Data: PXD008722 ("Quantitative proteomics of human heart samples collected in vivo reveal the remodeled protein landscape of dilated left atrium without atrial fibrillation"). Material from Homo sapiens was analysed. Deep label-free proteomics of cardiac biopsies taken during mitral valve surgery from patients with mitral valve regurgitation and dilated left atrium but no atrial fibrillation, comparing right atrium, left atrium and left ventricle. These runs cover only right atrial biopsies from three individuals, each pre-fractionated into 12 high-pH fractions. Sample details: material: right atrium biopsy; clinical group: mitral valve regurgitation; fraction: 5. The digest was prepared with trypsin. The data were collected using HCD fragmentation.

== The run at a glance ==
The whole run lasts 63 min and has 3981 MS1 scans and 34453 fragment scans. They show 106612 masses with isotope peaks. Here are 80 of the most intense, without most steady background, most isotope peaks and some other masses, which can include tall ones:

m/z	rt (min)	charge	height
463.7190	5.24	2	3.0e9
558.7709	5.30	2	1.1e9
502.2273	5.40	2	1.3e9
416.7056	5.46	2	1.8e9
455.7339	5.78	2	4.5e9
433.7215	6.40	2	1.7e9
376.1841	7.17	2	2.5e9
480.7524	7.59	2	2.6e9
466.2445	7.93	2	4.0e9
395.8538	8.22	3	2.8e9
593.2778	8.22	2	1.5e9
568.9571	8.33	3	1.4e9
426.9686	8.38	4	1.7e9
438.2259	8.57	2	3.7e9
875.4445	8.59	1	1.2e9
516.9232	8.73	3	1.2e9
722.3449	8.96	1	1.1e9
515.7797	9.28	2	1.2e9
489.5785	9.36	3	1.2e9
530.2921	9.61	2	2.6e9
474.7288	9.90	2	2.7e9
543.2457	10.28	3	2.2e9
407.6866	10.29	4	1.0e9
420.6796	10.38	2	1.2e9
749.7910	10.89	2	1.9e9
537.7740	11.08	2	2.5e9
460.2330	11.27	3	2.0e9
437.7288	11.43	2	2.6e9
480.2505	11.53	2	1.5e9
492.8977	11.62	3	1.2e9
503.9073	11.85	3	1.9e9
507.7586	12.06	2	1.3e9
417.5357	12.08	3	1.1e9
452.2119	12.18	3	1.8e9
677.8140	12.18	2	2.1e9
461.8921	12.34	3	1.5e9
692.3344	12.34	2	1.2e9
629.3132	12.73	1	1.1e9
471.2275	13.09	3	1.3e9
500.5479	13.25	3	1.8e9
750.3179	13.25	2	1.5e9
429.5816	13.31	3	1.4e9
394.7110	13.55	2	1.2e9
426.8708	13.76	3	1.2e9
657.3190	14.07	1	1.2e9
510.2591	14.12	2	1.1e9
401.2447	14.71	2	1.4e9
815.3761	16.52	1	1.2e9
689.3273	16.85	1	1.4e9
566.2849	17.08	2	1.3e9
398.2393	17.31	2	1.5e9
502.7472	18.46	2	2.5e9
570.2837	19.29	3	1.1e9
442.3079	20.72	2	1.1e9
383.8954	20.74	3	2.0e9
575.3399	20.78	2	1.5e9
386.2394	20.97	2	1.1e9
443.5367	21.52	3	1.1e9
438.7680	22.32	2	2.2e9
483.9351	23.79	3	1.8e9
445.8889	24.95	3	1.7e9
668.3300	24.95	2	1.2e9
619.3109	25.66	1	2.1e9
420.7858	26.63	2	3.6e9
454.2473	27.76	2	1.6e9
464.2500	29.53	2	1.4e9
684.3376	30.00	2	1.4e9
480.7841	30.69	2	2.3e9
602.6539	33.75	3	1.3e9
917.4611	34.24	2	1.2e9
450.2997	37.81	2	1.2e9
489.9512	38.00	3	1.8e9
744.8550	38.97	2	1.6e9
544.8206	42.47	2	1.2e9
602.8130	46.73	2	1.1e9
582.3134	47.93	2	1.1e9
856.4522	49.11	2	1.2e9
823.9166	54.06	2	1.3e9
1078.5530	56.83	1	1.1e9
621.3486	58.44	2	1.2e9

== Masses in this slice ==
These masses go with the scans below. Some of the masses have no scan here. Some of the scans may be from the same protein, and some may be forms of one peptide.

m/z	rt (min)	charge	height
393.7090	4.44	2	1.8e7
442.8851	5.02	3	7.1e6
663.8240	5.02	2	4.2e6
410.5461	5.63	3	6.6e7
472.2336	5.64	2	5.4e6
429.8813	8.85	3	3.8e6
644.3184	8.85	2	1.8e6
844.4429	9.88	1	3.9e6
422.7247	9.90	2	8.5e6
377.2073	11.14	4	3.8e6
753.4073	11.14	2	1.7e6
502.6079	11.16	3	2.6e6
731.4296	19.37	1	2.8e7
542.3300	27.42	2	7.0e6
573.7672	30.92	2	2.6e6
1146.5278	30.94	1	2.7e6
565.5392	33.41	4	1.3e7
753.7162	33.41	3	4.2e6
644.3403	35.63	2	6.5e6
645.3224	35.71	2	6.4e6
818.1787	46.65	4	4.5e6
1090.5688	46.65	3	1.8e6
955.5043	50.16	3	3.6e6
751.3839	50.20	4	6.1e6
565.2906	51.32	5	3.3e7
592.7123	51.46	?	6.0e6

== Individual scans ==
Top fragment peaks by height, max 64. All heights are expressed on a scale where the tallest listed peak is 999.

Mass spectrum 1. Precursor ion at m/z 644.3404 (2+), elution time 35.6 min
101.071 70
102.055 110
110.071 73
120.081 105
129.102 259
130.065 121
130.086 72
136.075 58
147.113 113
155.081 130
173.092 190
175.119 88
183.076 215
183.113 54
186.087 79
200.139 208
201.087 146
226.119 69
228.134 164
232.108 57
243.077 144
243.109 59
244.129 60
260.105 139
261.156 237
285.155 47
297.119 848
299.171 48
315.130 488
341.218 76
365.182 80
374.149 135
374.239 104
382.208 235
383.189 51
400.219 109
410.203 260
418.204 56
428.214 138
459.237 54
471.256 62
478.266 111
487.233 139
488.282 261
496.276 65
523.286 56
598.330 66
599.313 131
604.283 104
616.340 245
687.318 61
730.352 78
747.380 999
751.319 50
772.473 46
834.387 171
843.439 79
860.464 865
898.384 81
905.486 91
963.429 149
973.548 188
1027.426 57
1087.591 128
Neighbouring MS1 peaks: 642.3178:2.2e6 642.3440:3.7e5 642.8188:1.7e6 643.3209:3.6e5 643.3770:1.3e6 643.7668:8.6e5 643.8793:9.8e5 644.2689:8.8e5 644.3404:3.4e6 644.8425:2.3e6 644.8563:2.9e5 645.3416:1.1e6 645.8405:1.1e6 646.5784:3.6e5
Matched peaks: y1 +K = 147.113, y2 +N = 261.156, y3 +L = 374.239, y4 +N = 488.282, y5 +Q = 616.340, y6 +M = 747.380, y7 +L = 860.464, y8 +L = 973.548, y9 +N = 1087.591, b2 +EA = 201.087, b3 +N = 315.130, b4 +L = 428.214, y1-H2O = 129.102, y1-NH3 = 130.086, y2-NH3 = 244.129, y4-NH3 = 471.256, y5-NH3 = 599.313, y6-NH3 = 730.352, y7-NH3 = 843.439, b2-H2O = 183.076, b3-H2O = 297.119, b4-H2O = 410.203, b5-H2O = 523.286, a1 = 102.055, a2 = 173.092, a4 = 400.219, int AN = 186.087, int NL-CO = 200.139, int NL = 228.134, int QN = 243.109, int MQ = 260.105, int ANL = 299.171, int NLL = 341.218, int MQN = 374.149, int LMQN = 487.233, immonium Q = 101.071
Interpretation: EANLLMQNLNK
Probability: 99%

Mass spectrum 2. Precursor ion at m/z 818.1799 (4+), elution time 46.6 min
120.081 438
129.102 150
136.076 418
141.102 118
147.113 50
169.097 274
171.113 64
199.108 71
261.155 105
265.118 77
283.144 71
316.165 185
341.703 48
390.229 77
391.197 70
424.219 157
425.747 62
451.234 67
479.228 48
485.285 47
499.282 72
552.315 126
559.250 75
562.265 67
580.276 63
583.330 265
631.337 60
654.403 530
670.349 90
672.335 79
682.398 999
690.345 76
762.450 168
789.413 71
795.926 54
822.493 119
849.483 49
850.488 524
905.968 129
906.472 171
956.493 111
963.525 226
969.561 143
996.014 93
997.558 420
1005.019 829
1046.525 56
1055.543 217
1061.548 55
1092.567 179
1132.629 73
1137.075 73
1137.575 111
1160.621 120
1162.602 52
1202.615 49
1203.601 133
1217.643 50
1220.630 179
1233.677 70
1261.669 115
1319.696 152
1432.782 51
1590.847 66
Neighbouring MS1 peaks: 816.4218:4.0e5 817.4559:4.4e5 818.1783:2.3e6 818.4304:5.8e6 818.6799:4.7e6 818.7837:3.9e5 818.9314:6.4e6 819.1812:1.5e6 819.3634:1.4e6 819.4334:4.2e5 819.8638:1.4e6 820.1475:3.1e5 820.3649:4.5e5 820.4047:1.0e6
Matched peaks: y1 +K = 147.113, y2 +N = 261.155, y3 +Y = 424.219, y4 +K = 552.315, y6 +PI = 762.450, y7 +S = 849.483, y9 +GG = 963.525, y10 +E = 1092.567, y11 +Q = 1220.630, y12 +V = 1319.696, y13 +L = 1432.782, y15 +GT = 1590.847, y15++ = 795.926, y17++ +GY = 905.968, y18++ +T = 956.493, y19++ +P = 1005.019, y19+++ = 670.349, y20++ +T = 1055.543, y21++ +Y = 1137.075, b7 = 583.330, b8 +V = 682.398, b8++ = 341.703, b9++ +P = 390.229, b10 +A = 850.488, b10++ = 425.747, b11 +F = 997.558, b11++ = 499.282, b12 +Y = 1160.621, b13 +T = 1261.669, b13++ = 631.337, y1-H2O = 129.102, y11-H2O = 1202.615, y11-NH3 = 1203.601, y19-H2O++ = 996.014, a8 = 654.403, a10 = 822.493, a11 = 969.561, a12 = 1132.629, a13 = 1233.677, int PA-CO = 141.102, int PA = 169.097, int TP-CO = 171.113, int TP = 199.108, int YT = 265.118, int PAF = 316.165, int PAFY = 479.228, int PAFYT = 580.276, immonium F = 120.081, immonium Y = 136.076, y17++ iso1 = 906.472, y21++ iso1 = 1137.575
Interpretation: IRAGGAGVPAFYTPTGYGTLVQEGGSPIKYNK
Probability: 99%

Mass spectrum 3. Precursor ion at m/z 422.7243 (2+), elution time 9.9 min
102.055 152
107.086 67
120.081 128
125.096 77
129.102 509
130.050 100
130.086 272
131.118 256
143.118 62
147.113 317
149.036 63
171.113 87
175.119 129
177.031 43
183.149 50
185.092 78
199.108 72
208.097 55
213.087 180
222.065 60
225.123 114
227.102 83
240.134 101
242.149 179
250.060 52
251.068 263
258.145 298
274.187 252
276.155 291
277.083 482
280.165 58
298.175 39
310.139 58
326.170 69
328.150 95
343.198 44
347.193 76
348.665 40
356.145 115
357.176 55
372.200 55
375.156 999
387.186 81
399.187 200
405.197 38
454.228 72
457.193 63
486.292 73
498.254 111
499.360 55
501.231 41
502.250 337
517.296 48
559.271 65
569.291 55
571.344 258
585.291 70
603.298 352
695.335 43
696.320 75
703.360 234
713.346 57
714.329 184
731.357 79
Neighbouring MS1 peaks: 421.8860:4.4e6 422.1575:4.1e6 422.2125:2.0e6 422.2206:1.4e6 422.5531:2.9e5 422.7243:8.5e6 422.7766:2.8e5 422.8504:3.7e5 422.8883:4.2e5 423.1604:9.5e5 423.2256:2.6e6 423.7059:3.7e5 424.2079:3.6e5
Matched peaks: y1 +K = 147.113, y2 +E = 276.155, y3 +E = 405.197, y4 +P = 502.250, y5 +T = 603.298, y6 +Q = 731.357, b2 +LQ = 242.149, b3 +T = 343.198, b5 +PE = 569.291, y1-H2O = 129.102, y1-NH3 = 130.086, y2-H2O = 258.145, y3-H2O = 387.186, y5-H2O = 585.291, y6-H2O = 713.346, y6-NH3 = 714.329, y6-H2O++ = 357.176, b2-NH3 = 225.123, b3-NH3 = 326.170, int TPE-H2O = 310.139, int TPE = 328.150, int PEE = 356.145, int TPEE = 457.193, immonium E = 102.055
Interpretation: LQTPEEK
Probability: 99%

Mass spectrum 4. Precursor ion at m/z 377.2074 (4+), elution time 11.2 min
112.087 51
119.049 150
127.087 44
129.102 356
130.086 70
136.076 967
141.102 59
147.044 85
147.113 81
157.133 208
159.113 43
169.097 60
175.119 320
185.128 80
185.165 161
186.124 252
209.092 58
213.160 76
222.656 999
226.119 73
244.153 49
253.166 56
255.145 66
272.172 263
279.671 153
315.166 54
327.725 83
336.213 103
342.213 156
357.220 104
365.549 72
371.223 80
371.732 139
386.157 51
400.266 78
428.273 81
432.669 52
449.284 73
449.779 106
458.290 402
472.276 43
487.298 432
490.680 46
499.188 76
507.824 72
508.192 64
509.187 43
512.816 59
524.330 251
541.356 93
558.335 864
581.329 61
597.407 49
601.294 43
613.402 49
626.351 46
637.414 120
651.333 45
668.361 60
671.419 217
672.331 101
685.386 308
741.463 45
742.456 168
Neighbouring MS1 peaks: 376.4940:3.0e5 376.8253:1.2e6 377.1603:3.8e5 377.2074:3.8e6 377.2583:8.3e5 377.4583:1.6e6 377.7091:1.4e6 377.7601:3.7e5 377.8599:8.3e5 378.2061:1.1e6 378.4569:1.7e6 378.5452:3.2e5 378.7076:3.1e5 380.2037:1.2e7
Matched peaks: y1 +R = 175.119, y2 +P = 272.172, y3 +K = 400.266, y4 +S = 487.298, y4++ = 244.153, y5 +A = 558.335, y5++ = 279.671, y6 +I = 671.419, y6++ = 336.213, y7 +A = 742.456, y7++ = 371.732, y2-NH3 = 255.145, int GSVA = 315.166, immonium R-NH3 = 112.087, immonium Y = 136.076
Interpretation: YNKDGSVAIASKPR
Probability: 99%

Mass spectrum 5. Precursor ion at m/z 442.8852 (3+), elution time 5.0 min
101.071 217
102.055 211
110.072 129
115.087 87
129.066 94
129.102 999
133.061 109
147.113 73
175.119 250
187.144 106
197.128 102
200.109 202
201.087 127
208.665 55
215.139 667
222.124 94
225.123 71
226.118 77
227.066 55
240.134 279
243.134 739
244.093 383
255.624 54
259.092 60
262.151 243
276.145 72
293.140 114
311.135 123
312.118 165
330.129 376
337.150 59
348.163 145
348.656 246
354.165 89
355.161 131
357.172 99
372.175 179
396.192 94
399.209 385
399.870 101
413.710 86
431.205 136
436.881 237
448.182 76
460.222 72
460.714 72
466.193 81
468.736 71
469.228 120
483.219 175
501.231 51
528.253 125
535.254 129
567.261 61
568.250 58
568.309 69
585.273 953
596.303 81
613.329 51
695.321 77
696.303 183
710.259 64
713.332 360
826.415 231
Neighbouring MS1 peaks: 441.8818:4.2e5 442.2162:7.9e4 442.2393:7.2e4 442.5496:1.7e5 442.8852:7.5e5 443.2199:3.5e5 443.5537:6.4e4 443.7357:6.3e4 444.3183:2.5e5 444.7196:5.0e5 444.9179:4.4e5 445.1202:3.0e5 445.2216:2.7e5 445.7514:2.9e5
Matched peaks: y1 +R = 175.119, y2 +S = 262.151, y3 +H = 399.209, y3++ = 200.109, y4 +E = 528.253, y5 +G = 585.273, y5++ = 293.140, y6 +Q = 713.332, y6++ = 357.172, y7 +L = 826.415, y7++ = 413.710, y9++ +DQ = 535.254, y10+++ +K = 399.870, b4 = 501.231, y4-H2O++ = 255.624, y5-H2O = 567.261, y5-NH3 = 568.250, y6-H2O = 695.321, y6-NH3 = 696.303, y6-H2O++ = 348.163, y6-NH3++ = 348.656, y8-H2O++ = 468.736, y8-NH3++ = 469.228, b2-H2O = 240.134, b3-H2O = 355.161, b4-H2O = 483.219, b5-H2O = 596.303, a1 = 102.055, precursor-H2O+++ = 436.881, int DQ = 244.093, immonium Q = 101.071, immonium H = 110.072
Interpretation: EKDQLQGEHSR
Probability: 99%

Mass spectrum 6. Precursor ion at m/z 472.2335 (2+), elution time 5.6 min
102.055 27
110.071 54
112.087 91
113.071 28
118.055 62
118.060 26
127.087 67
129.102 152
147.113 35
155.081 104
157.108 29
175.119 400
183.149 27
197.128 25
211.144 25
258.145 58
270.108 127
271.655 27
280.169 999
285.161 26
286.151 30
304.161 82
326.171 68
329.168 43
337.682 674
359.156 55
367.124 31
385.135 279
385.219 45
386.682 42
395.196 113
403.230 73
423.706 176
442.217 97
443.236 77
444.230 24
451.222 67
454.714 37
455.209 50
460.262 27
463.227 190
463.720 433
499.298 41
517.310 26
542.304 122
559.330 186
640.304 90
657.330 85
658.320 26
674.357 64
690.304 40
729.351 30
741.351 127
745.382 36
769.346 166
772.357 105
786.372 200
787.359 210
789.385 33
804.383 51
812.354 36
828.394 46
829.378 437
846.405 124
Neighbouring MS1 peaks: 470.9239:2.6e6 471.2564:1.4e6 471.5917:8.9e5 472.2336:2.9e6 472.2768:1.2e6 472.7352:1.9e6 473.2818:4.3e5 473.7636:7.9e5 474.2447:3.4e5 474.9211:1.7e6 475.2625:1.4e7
Matched peaks: y1 +R = 175.119, y2 +E = 304.161, y3 +R = 460.262, y4 +V = 559.330, y4++ = 280.169, y5 +D = 674.357, y5++ = 337.682, y6 +D = 789.385, y6++ = 395.196, y7 +G = 846.405, y7++ = 423.706, b2 +PG = 155.081, b3 +D = 270.108, b4 +D = 385.135, b6 +VR = 640.304, b7 +E = 769.346, y1-H2O = 157.108, y2-H2O = 286.151, y3-NH3 = 443.236, y4-NH3 = 542.304, y4-NH3++ = 271.655, y5-NH3 = 657.330, y5-NH3++ = 329.168, y6-NH3 = 772.357, y6-NH3++ = 386.682, y7-H2O = 828.394, y7-NH3 = 829.378, b4-H2O = 367.124, a2 = 127.087, a7 = 741.351, precursor-H2O++ = 463.227, precursor-NH3++ = 463.720, int VRE = 385.219, immonium E = 102.055, immonium R-NH3 = 112.087
Interpretation: PGDDVRER
Probability: 99%

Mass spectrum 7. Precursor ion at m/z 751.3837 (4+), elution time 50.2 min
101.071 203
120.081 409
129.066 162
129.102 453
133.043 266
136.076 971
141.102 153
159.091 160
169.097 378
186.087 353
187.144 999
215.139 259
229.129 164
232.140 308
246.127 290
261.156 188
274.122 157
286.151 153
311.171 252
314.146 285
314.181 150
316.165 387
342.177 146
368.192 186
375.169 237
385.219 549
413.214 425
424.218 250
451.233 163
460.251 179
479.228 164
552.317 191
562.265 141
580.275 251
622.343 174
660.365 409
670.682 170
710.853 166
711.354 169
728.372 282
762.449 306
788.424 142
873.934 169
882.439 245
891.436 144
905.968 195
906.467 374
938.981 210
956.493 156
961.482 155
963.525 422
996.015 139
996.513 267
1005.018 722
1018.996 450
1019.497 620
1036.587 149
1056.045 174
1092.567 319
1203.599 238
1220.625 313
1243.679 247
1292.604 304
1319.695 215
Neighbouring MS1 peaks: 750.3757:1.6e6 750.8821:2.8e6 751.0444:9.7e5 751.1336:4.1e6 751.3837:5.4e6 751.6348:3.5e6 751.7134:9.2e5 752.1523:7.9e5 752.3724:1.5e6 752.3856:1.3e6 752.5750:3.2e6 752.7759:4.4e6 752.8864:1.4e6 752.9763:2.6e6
Matched peaks: y2 +NK = 261.156, y3 +Y = 424.218, y4 +K = 552.317, y6 +PI = 762.449, y9 +GGS = 963.525, y10 +E = 1092.567, y11 +Q = 1220.625, y12 +V = 1319.695, y17++ = 905.968, y18++ +T = 956.493, y19++ +P = 1005.018, b2 +AG = 129.066, b3 +G = 186.087, b5 +AG = 314.146, b6 +V = 413.214, b9 +PAF = 728.372, b10 +Y = 891.436, y1-H2O = 129.102, y11-NH3 = 1203.599, y19-H2O++ = 996.015, y19-NH3++ = 996.513, a2 = 101.071, a5 = 286.151, a6 = 385.219, int PAF = 316.165, int PAFY = 479.228, int PAFYT = 580.275, immonium F = 120.081, immonium Y = 136.076, y17++ iso1 = 906.467
Interpretation: AGGAGVPAFYTPTGYGTLVQEGGSPIKYNK as its M+2 isotope
Probability: 99%

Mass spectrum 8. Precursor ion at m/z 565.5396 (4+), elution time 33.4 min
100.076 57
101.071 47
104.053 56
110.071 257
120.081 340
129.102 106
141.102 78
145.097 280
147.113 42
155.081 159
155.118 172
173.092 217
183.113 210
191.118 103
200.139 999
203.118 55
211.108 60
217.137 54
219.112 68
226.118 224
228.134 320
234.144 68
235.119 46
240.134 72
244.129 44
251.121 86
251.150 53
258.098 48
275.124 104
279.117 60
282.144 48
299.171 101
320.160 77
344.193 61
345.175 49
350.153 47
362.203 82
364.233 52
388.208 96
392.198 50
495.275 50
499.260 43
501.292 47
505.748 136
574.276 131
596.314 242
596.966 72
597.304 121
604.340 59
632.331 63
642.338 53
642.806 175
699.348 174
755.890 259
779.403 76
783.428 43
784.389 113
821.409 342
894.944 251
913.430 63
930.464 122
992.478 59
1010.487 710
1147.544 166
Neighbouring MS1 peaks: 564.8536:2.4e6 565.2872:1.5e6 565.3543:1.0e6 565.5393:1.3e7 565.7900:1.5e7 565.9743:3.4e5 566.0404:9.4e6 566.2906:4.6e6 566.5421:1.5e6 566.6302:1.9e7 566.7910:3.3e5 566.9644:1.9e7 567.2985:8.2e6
Matched peaks: y1 +K = 147.113, y2 +S = 234.144, y3 +Q = 362.203, y4 +H = 499.260, y5 +P = 596.314, y7 +ST = 784.389, y8 +E = 913.430, y9 +P = 1010.487, y9++ = 505.748, y10 +H = 1147.544, y10++ = 574.276, y11++ +H = 642.806, y12++ +I = 699.348, y13++ +I = 755.890, y14++ +M = 821.409, y15++ +F = 894.944, y15+++ = 596.966, y16++ +A = 930.464, b2 +NL = 228.134, b3 +A = 299.171, y1-H2O = 129.102, y3-H2O = 344.193, y3-NH3 = 345.175, y3-NH3++ = 173.092, y9-H2O = 992.478, b2-NH3 = 211.108, b3-NH3 = 282.144, a2 = 200.139, int AF-CO = 191.118, int AF = 219.112, int ATA-H2O = 226.118, int HP = 235.119, int ATA = 244.129, int FM-CO = 251.121, int IH = 251.150, int HH = 275.124, int FM = 279.117, int TAF = 320.160, int AFM = 350.153, int IIH = 364.233, int IHH = 388.208, int FMI = 392.198, int MIIH = 495.275, int IIHH = 501.292, immonium Q = 101.071, immonium M = 104.053, immonium H = 110.071, immonium F = 120.081, y15+++ iso1 = 597.304
Interpretation: NLATAFMIIHHPESTPHQSK
Probability: 99%

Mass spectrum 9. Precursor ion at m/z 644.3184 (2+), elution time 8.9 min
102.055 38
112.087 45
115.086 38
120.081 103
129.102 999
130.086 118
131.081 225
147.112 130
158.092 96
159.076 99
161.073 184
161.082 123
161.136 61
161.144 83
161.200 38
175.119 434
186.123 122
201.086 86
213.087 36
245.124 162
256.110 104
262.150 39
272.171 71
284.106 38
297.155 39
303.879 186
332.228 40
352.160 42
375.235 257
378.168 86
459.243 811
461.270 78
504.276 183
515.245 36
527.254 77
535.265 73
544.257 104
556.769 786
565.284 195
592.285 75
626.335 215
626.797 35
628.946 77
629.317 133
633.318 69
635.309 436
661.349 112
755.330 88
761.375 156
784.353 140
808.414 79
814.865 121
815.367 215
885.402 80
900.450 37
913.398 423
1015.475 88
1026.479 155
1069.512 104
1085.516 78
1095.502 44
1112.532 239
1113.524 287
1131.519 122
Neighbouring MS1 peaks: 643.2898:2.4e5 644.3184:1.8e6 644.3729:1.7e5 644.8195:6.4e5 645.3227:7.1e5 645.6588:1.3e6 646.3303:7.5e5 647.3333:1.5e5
Matched peaks: y1 +R = 175.119, y2 +S = 262.150, y3 +I = 375.235, y4 +E = 504.276, y5 +E = 633.318, y6 +Q = 761.375, y7++ +R = 459.243, y9++ +PD = 565.284, b2 +SA = 159.076, b5 +PDR = 527.254, b7 +QE = 784.353, b8 +E = 913.398, b9 +I = 1026.479, b10 +S = 1113.524, y1-NH3 = 158.092, y2-NH3 = 245.124, y7-NH3 = 900.450, y8-NH3 = 1015.475, y9-NH3 = 1112.532, y9-NH3++ = 556.769, y10-NH3++ = 592.285, b10-H2O = 1095.502, a2 = 131.081, a8 = 885.402, a10 = 1085.516, precursor-H2O++ = 635.309, int PD = 213.087, int PDRQEE = 755.330, immonium E = 102.055, immonium R-NH3 = 112.087
Interpretation: SAPDRQEEISR
Probability: 99%

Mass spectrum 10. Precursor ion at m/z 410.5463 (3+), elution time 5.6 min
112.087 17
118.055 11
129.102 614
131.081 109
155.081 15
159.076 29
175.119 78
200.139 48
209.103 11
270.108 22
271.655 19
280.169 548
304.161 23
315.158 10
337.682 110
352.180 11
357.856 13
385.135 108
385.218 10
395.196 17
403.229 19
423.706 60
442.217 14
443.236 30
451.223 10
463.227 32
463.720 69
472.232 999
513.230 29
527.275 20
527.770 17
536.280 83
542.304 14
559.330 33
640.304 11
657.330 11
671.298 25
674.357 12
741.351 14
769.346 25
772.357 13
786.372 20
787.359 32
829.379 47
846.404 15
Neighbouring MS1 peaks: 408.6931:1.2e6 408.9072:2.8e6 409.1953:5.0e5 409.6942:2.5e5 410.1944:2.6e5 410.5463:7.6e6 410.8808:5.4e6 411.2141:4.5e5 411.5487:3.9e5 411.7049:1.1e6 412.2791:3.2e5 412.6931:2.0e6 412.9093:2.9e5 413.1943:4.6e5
Compared with scan 6, the neutral mass is about 286.16 Da heavier. Shared peaks include scan 6's y2, y4, y4++, y5, y5++, y6++, y7 and y7++. Shifted by that mass: that scan's b4 to 671.298 (b7 here).
Matched peaks: y1 +R = 175.119, y2 +E = 304.161, y4 +VR = 559.330, y4++ = 280.169, y5 +D = 674.357, y5++ = 337.682, y6++ +D = 395.196, y7 +G = 846.404, y7++ = 423.706, y8++ +P = 472.232, y8+++ = 315.158, y9++ +K = 536.280, y9+++ = 357.856, b2 +SA = 159.076, b7 = 671.298, y3-NH3 = 443.236, y4-NH3 = 542.304, y4-NH3++ = 271.655, y5-NH3 = 657.330, y6-NH3 = 772.357, y7-NH3 = 829.379, y8-H2O++ = 463.227, y8-NH3++ = 463.720, y9-H2O++ = 527.275, y9-NH3++ = 527.770, a2 = 131.081, int PG = 155.081, int AK = 200.139, int PGD = 270.108, int PGDD = 385.135, int VRE = 385.218, int PGDDVR = 640.304, immonium R-NH3 = 112.087
Interpretation: SAKPGDDVRER
Probability: 99%

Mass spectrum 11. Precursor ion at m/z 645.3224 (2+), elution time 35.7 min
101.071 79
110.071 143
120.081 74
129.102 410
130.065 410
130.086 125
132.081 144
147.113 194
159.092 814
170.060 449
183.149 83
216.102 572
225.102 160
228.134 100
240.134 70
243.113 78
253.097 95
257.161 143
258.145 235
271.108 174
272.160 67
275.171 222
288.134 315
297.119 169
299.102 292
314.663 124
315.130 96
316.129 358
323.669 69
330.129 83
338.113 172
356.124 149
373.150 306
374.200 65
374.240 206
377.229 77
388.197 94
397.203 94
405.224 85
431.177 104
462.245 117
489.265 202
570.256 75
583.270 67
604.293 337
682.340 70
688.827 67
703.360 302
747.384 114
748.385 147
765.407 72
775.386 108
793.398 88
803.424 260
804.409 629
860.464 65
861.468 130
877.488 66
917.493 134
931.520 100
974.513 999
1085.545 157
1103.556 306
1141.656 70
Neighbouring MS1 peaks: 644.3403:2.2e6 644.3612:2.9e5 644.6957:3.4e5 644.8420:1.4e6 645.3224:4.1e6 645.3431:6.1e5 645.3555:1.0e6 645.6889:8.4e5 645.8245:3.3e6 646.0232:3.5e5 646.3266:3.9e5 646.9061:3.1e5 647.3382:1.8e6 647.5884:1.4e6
Matched peaks: y1 +K = 147.113, y2 +Q = 275.171, y3 +V = 374.240, y4 +D = 489.265, y5 +D = 604.293, y6 +V = 703.360, y7 +T = 804.409, y8 +L = 917.493, y9 +G = 974.513, y10 +E = 1103.556, b2 +WE = 316.129, b3 +G = 373.150, y1-H2O = 129.102, y1-NH3 = 130.086, y2-H2O = 257.161, y2-NH3 = 258.145, y10-H2O = 1085.545, a2 = 288.134, int VQ = 228.134, int GLT = 272.160, int VDD = 330.129, int TVDD = 431.177, immonium Q = 101.071, immonium W = 159.092
Interpretation: WEGLTVDDVQK
Probability: 99%

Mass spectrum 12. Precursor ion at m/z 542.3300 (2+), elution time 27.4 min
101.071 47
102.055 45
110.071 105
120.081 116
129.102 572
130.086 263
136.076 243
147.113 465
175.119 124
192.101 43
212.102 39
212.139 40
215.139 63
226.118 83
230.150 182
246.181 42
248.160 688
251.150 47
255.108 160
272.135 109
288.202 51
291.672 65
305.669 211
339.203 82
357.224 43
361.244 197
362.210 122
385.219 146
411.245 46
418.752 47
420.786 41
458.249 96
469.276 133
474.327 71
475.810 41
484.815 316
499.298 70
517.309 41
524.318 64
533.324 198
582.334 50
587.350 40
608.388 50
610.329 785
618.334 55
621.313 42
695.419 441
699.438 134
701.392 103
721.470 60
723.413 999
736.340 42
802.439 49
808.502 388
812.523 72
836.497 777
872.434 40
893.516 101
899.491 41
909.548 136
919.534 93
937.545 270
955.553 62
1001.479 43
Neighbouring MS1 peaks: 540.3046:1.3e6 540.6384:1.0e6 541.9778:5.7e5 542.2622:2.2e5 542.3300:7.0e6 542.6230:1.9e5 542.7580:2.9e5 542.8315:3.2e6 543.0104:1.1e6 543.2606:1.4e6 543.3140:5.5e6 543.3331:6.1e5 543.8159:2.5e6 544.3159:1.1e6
Matched peaks: y1 +K = 147.113, y2 +T = 248.160, y3 +L = 361.244, y4 +I = 474.327, y6 +PQ = 699.438, y7 +I = 812.523, y8++ +R = 484.815, b2 +DR = 272.135, b3 +I = 385.219, b5 +PQ = 610.329, b5++ = 305.669, b6 +I = 723.413, b6++ = 362.210, b7 +L = 836.497, b7++ = 418.752, b8 +T = 937.545, b8++ = 469.276, y1-H2O = 129.102, y1-NH3 = 130.086, y2-H2O = 230.150, y8-H2O++ = 475.810, b2-NH3 = 255.108, b8-H2O = 919.534, a3 = 357.224, a5 = 582.334, a6 = 695.419, a7 = 808.502, a8 = 909.548, precursor-H2O++ = 533.324, int LT = 215.139, int PQ = 226.118, int IPQ = 339.203, immonium Q = 101.071
Interpretation: DRIPQILTK
Probability: 99%

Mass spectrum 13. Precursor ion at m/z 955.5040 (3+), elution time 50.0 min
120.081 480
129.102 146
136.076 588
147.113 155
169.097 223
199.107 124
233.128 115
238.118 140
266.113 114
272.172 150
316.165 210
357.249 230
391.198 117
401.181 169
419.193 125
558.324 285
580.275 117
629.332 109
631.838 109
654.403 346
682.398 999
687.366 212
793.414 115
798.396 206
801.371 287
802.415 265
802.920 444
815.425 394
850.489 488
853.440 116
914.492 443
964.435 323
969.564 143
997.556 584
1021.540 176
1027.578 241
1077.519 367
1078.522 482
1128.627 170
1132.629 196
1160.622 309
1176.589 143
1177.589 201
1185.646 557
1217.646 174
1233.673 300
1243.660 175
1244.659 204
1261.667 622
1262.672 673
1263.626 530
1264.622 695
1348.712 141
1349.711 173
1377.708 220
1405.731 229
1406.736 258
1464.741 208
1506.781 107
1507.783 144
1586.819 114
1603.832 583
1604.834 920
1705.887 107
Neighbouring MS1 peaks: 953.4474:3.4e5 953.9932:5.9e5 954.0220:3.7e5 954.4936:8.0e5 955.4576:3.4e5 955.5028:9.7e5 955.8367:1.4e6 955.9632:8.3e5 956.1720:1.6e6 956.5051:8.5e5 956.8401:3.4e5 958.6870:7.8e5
Against scan 2, this peptide measures about 405.20 Da lighter. Recurring here: that scan's b8, b10, b11, b12, b13 and y1. Shifted by that mass: that scan's y6 to 357.249 (y3 here), y9 to 558.324 (y6 here), y10 to 687.366 (y7 here), y11 to 815.425 (y8 here), y12 to 914.492 (y9 here).
Matched peaks: y1 +K = 147.113, y3 +PI = 357.249, y6 +GGS = 558.324, y7 +E = 687.366, y8 +Q = 815.425, y9 +V = 914.492, y10 +L = 1027.578, y11 +T = 1128.627, y12 +G = 1185.646, y13 +Y = 1348.712, y14 +G = 1405.731, y15 +T = 1506.781, y16 +P = 1603.832, y16++ = 802.415, b8 = 682.398, b10 +PA = 850.489, b11 +F = 997.556, b12 +Y = 1160.622, b13 +T = 1261.667, y1-H2O = 129.102, y8-NH3 = 798.396, y16-H2O++ = 793.414, b13-H2O = 1243.660, a8 = 654.403, a11 = 969.564, a12 = 1132.629, a13 = 1233.673, int PA = 169.097, int TP = 199.107, int PAF = 316.165, int PTGY = 419.193, int PAFYT = 580.275, immonium F = 120.081, immonium Y = 136.076, y16++ iso1 = 802.920, b13-H2O iso1 = 1244.659, b13 iso1 = 1262.672, y13 iso1 = 1349.711, y14 iso1 = 1406.736, y15 iso1 = 1507.783, y16 iso1 = 1604.834
Interpretation: IRAGGAGVPAFYTPTGYGTLVQEGGSPIK
Probability: 99%
Another precursor seems to contribute: EGPYSISVLYGDEEVPR/2 at m/z 955.46, with y2 = 272.172, y7 = 801.371, y8 = 964.435, y9 = 1077.519, y10 = 1176.589, y11 = 1263.626

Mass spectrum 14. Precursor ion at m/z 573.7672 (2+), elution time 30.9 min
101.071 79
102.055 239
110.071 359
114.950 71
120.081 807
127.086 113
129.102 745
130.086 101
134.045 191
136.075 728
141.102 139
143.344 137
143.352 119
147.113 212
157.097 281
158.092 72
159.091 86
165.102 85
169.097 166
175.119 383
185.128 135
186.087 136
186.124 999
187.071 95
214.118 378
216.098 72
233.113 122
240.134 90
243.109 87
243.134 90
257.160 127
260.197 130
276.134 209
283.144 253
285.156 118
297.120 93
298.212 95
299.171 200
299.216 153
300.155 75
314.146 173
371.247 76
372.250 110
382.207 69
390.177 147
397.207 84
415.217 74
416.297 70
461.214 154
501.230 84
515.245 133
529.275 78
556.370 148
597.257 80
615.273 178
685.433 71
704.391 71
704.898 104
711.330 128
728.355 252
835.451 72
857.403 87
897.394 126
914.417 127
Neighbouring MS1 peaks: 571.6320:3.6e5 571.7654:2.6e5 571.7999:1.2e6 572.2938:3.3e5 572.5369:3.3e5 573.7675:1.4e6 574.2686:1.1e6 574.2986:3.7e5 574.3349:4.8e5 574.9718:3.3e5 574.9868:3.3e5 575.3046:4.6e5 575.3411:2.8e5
Matched peaks: y1 +D = 134.045, y2 +V = 233.113, b2 +NV = 214.118, b3 +A = 285.156, b5 +DT = 501.230, b6 +N = 615.273, b7 +L = 728.355, b8 +E = 857.403, b9 +G = 914.417, b6-H2O = 597.257, b7-NH3 = 711.330, b9-NH3 = 897.394, a2 = 186.124, a3 = 257.160, int LEG = 300.155, immonium E = 102.055
Interpretation: NVADTNLEGVD
Probability: 99%

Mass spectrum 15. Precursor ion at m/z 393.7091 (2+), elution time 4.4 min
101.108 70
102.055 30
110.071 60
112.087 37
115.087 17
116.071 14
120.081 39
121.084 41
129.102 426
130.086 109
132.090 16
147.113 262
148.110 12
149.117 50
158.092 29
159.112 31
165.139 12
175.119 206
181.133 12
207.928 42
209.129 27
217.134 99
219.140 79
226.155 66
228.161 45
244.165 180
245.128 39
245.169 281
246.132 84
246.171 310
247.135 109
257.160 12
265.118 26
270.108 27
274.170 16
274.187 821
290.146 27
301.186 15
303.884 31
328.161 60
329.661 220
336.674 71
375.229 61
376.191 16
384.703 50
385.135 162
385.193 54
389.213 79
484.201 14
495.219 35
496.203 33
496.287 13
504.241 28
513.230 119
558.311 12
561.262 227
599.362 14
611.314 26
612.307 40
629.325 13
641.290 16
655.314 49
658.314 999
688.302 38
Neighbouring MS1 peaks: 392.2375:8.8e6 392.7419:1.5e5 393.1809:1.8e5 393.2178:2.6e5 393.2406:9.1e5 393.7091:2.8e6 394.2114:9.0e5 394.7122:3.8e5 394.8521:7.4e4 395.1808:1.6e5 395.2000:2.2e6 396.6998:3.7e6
Matched peaks: y1 +R = 175.119, y2 +V = 274.187, y3 +D = 389.213, y4 +D = 504.241, y5 +G = 561.262, y6 +P = 658.314, y6++ = 329.661, b2 +KP = 226.155, b5 +GDD = 513.230, y1-NH3 = 158.092, y2-NH3 = 257.160, y6-NH3 = 641.290, b2-NH3 = 209.129, b5-H2O = 495.219, b5-NH3 = 496.203, a1 = 101.108, precursor-H2O++ = 384.703, precursor-NH3++ = 385.193, int PGD = 270.108, int PGDD = 385.135, int PGDDV = 484.201, immonium R-NH3 = 112.087
Interpretation: KPGDDVR
Probability: 99%

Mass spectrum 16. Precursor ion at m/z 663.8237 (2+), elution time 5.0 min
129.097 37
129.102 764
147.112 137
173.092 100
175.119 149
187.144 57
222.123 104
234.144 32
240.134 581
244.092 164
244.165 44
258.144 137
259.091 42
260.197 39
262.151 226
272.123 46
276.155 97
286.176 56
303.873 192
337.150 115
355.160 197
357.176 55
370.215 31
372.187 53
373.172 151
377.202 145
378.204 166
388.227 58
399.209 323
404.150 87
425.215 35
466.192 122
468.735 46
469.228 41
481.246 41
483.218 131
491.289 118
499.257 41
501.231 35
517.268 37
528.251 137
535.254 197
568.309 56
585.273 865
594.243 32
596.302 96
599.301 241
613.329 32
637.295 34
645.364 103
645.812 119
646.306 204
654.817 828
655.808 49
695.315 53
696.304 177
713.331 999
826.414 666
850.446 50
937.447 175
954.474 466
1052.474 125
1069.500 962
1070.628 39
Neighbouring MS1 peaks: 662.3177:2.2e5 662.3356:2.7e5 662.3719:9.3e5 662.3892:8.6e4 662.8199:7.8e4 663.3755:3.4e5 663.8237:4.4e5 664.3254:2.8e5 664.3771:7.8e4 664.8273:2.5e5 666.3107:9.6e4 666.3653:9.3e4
The same neutral mass as scan 5, at another charge and at about the same time. The peaks in common include that scan's y1, y2, y3, y4, y5, y6, y7 and y9++.
Matched peaks: y1 +R = 175.119, y2 +S = 262.151, y3 +H = 399.209, y4 +E = 528.251, y5 +G = 585.273, y6 +Q = 713.331, y7 +L = 826.414, y8 +Q = 954.474, y9 +D = 1069.500, y9++ = 535.254, y10++ +K = 599.301, b2 +EK = 258.144, b3 +D = 373.172, b4 +Q = 501.231, y6-H2O = 695.315, y6-NH3 = 696.304, y8-NH3 = 937.447, y8-H2O++ = 468.735, y8-NH3++ = 469.228, y9-NH3 = 1052.474, b2-H2O = 240.134, b3-H2O = 355.160, b4-H2O = 483.218, b5-H2O = 596.302, precursor-H2O++ = 654.817, int DQ = 244.092, int DQL = 357.176, int KDQ = 372.187
Interpretation: EKDQLQGEHSR
Probability: 99%

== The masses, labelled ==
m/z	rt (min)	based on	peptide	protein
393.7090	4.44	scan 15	KPGDDVR	OXCT1
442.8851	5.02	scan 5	EKDQLQGEHSR	TXLNB
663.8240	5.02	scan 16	EKDQLQGEHSR	TXLNB
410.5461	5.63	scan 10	SAKPGDDVRER	OXCT1
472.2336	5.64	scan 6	PGDDVRER	OXCT1
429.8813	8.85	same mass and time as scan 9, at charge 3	SAPDRQEEISR	AGO4 (or a close relative)
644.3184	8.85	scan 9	SAPDRQEEISR	AGO4 (or a close relative)
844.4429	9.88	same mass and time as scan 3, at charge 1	LQTPEEK	TXLNB
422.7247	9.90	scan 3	LQTPEEK	TXLNB
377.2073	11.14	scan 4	YNKDGSVAIASKPR	OXCT1
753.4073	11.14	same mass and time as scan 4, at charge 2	YNKDGSVAIASKPR	OXCT1
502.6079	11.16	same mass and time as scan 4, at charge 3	YNKDGSVAIASKPR	OXCT1
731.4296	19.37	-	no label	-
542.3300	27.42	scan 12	DRIPQILTK	ARMT1
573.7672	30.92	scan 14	NVADTNLEGVD	TXLNB
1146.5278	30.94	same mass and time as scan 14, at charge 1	NVADTNLEGVD	TXLNB
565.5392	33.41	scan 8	NLATAFMIIHHPESTPHQSK	TXLNB
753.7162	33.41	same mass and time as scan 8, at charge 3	NLATAFMIIHHPESTPHQSK	TXLNB
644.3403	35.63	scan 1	EANLLMQNLNK	TXLNB
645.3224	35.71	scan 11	WEGLTVDDVQK	OXCT1
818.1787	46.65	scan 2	IRAGGAGVPAFYTPTGYGTLVQEGGSPIKYNK	OXCT1
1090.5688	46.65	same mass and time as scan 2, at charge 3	IRAGGAGVPAFYTPTGYGTLVQEGGSPIKYNK	OXCT1
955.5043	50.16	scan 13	IRAGGAGVPAFYTPTGYGTLVQEGGSPIK	OXCT1
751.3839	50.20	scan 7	AGGAGVPAFYTPTGYGTLVQEGGSPIKYNK as its M+2 isotope	OXCT1
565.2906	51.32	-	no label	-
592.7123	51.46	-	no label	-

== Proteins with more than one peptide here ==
- Scans 1, 3, 5, 8, 14 and 16: 5 peptides of Beta-taxilin (TXLNB, Q8N3L3). These scans cover residues 144-161, 196-206, 502-521 and 674-684 of its 684 residues.
- Scans 2, 4, 6, 7, 10, 11, 13 and 15: 8 peptides of Succinyl-CoA:3-ketoacid coenzyme A transferase 1, mitochondrial (OXCT1, P55809). These scans cover residues 145-187, 294-304 and 490-500 of its 520 residues.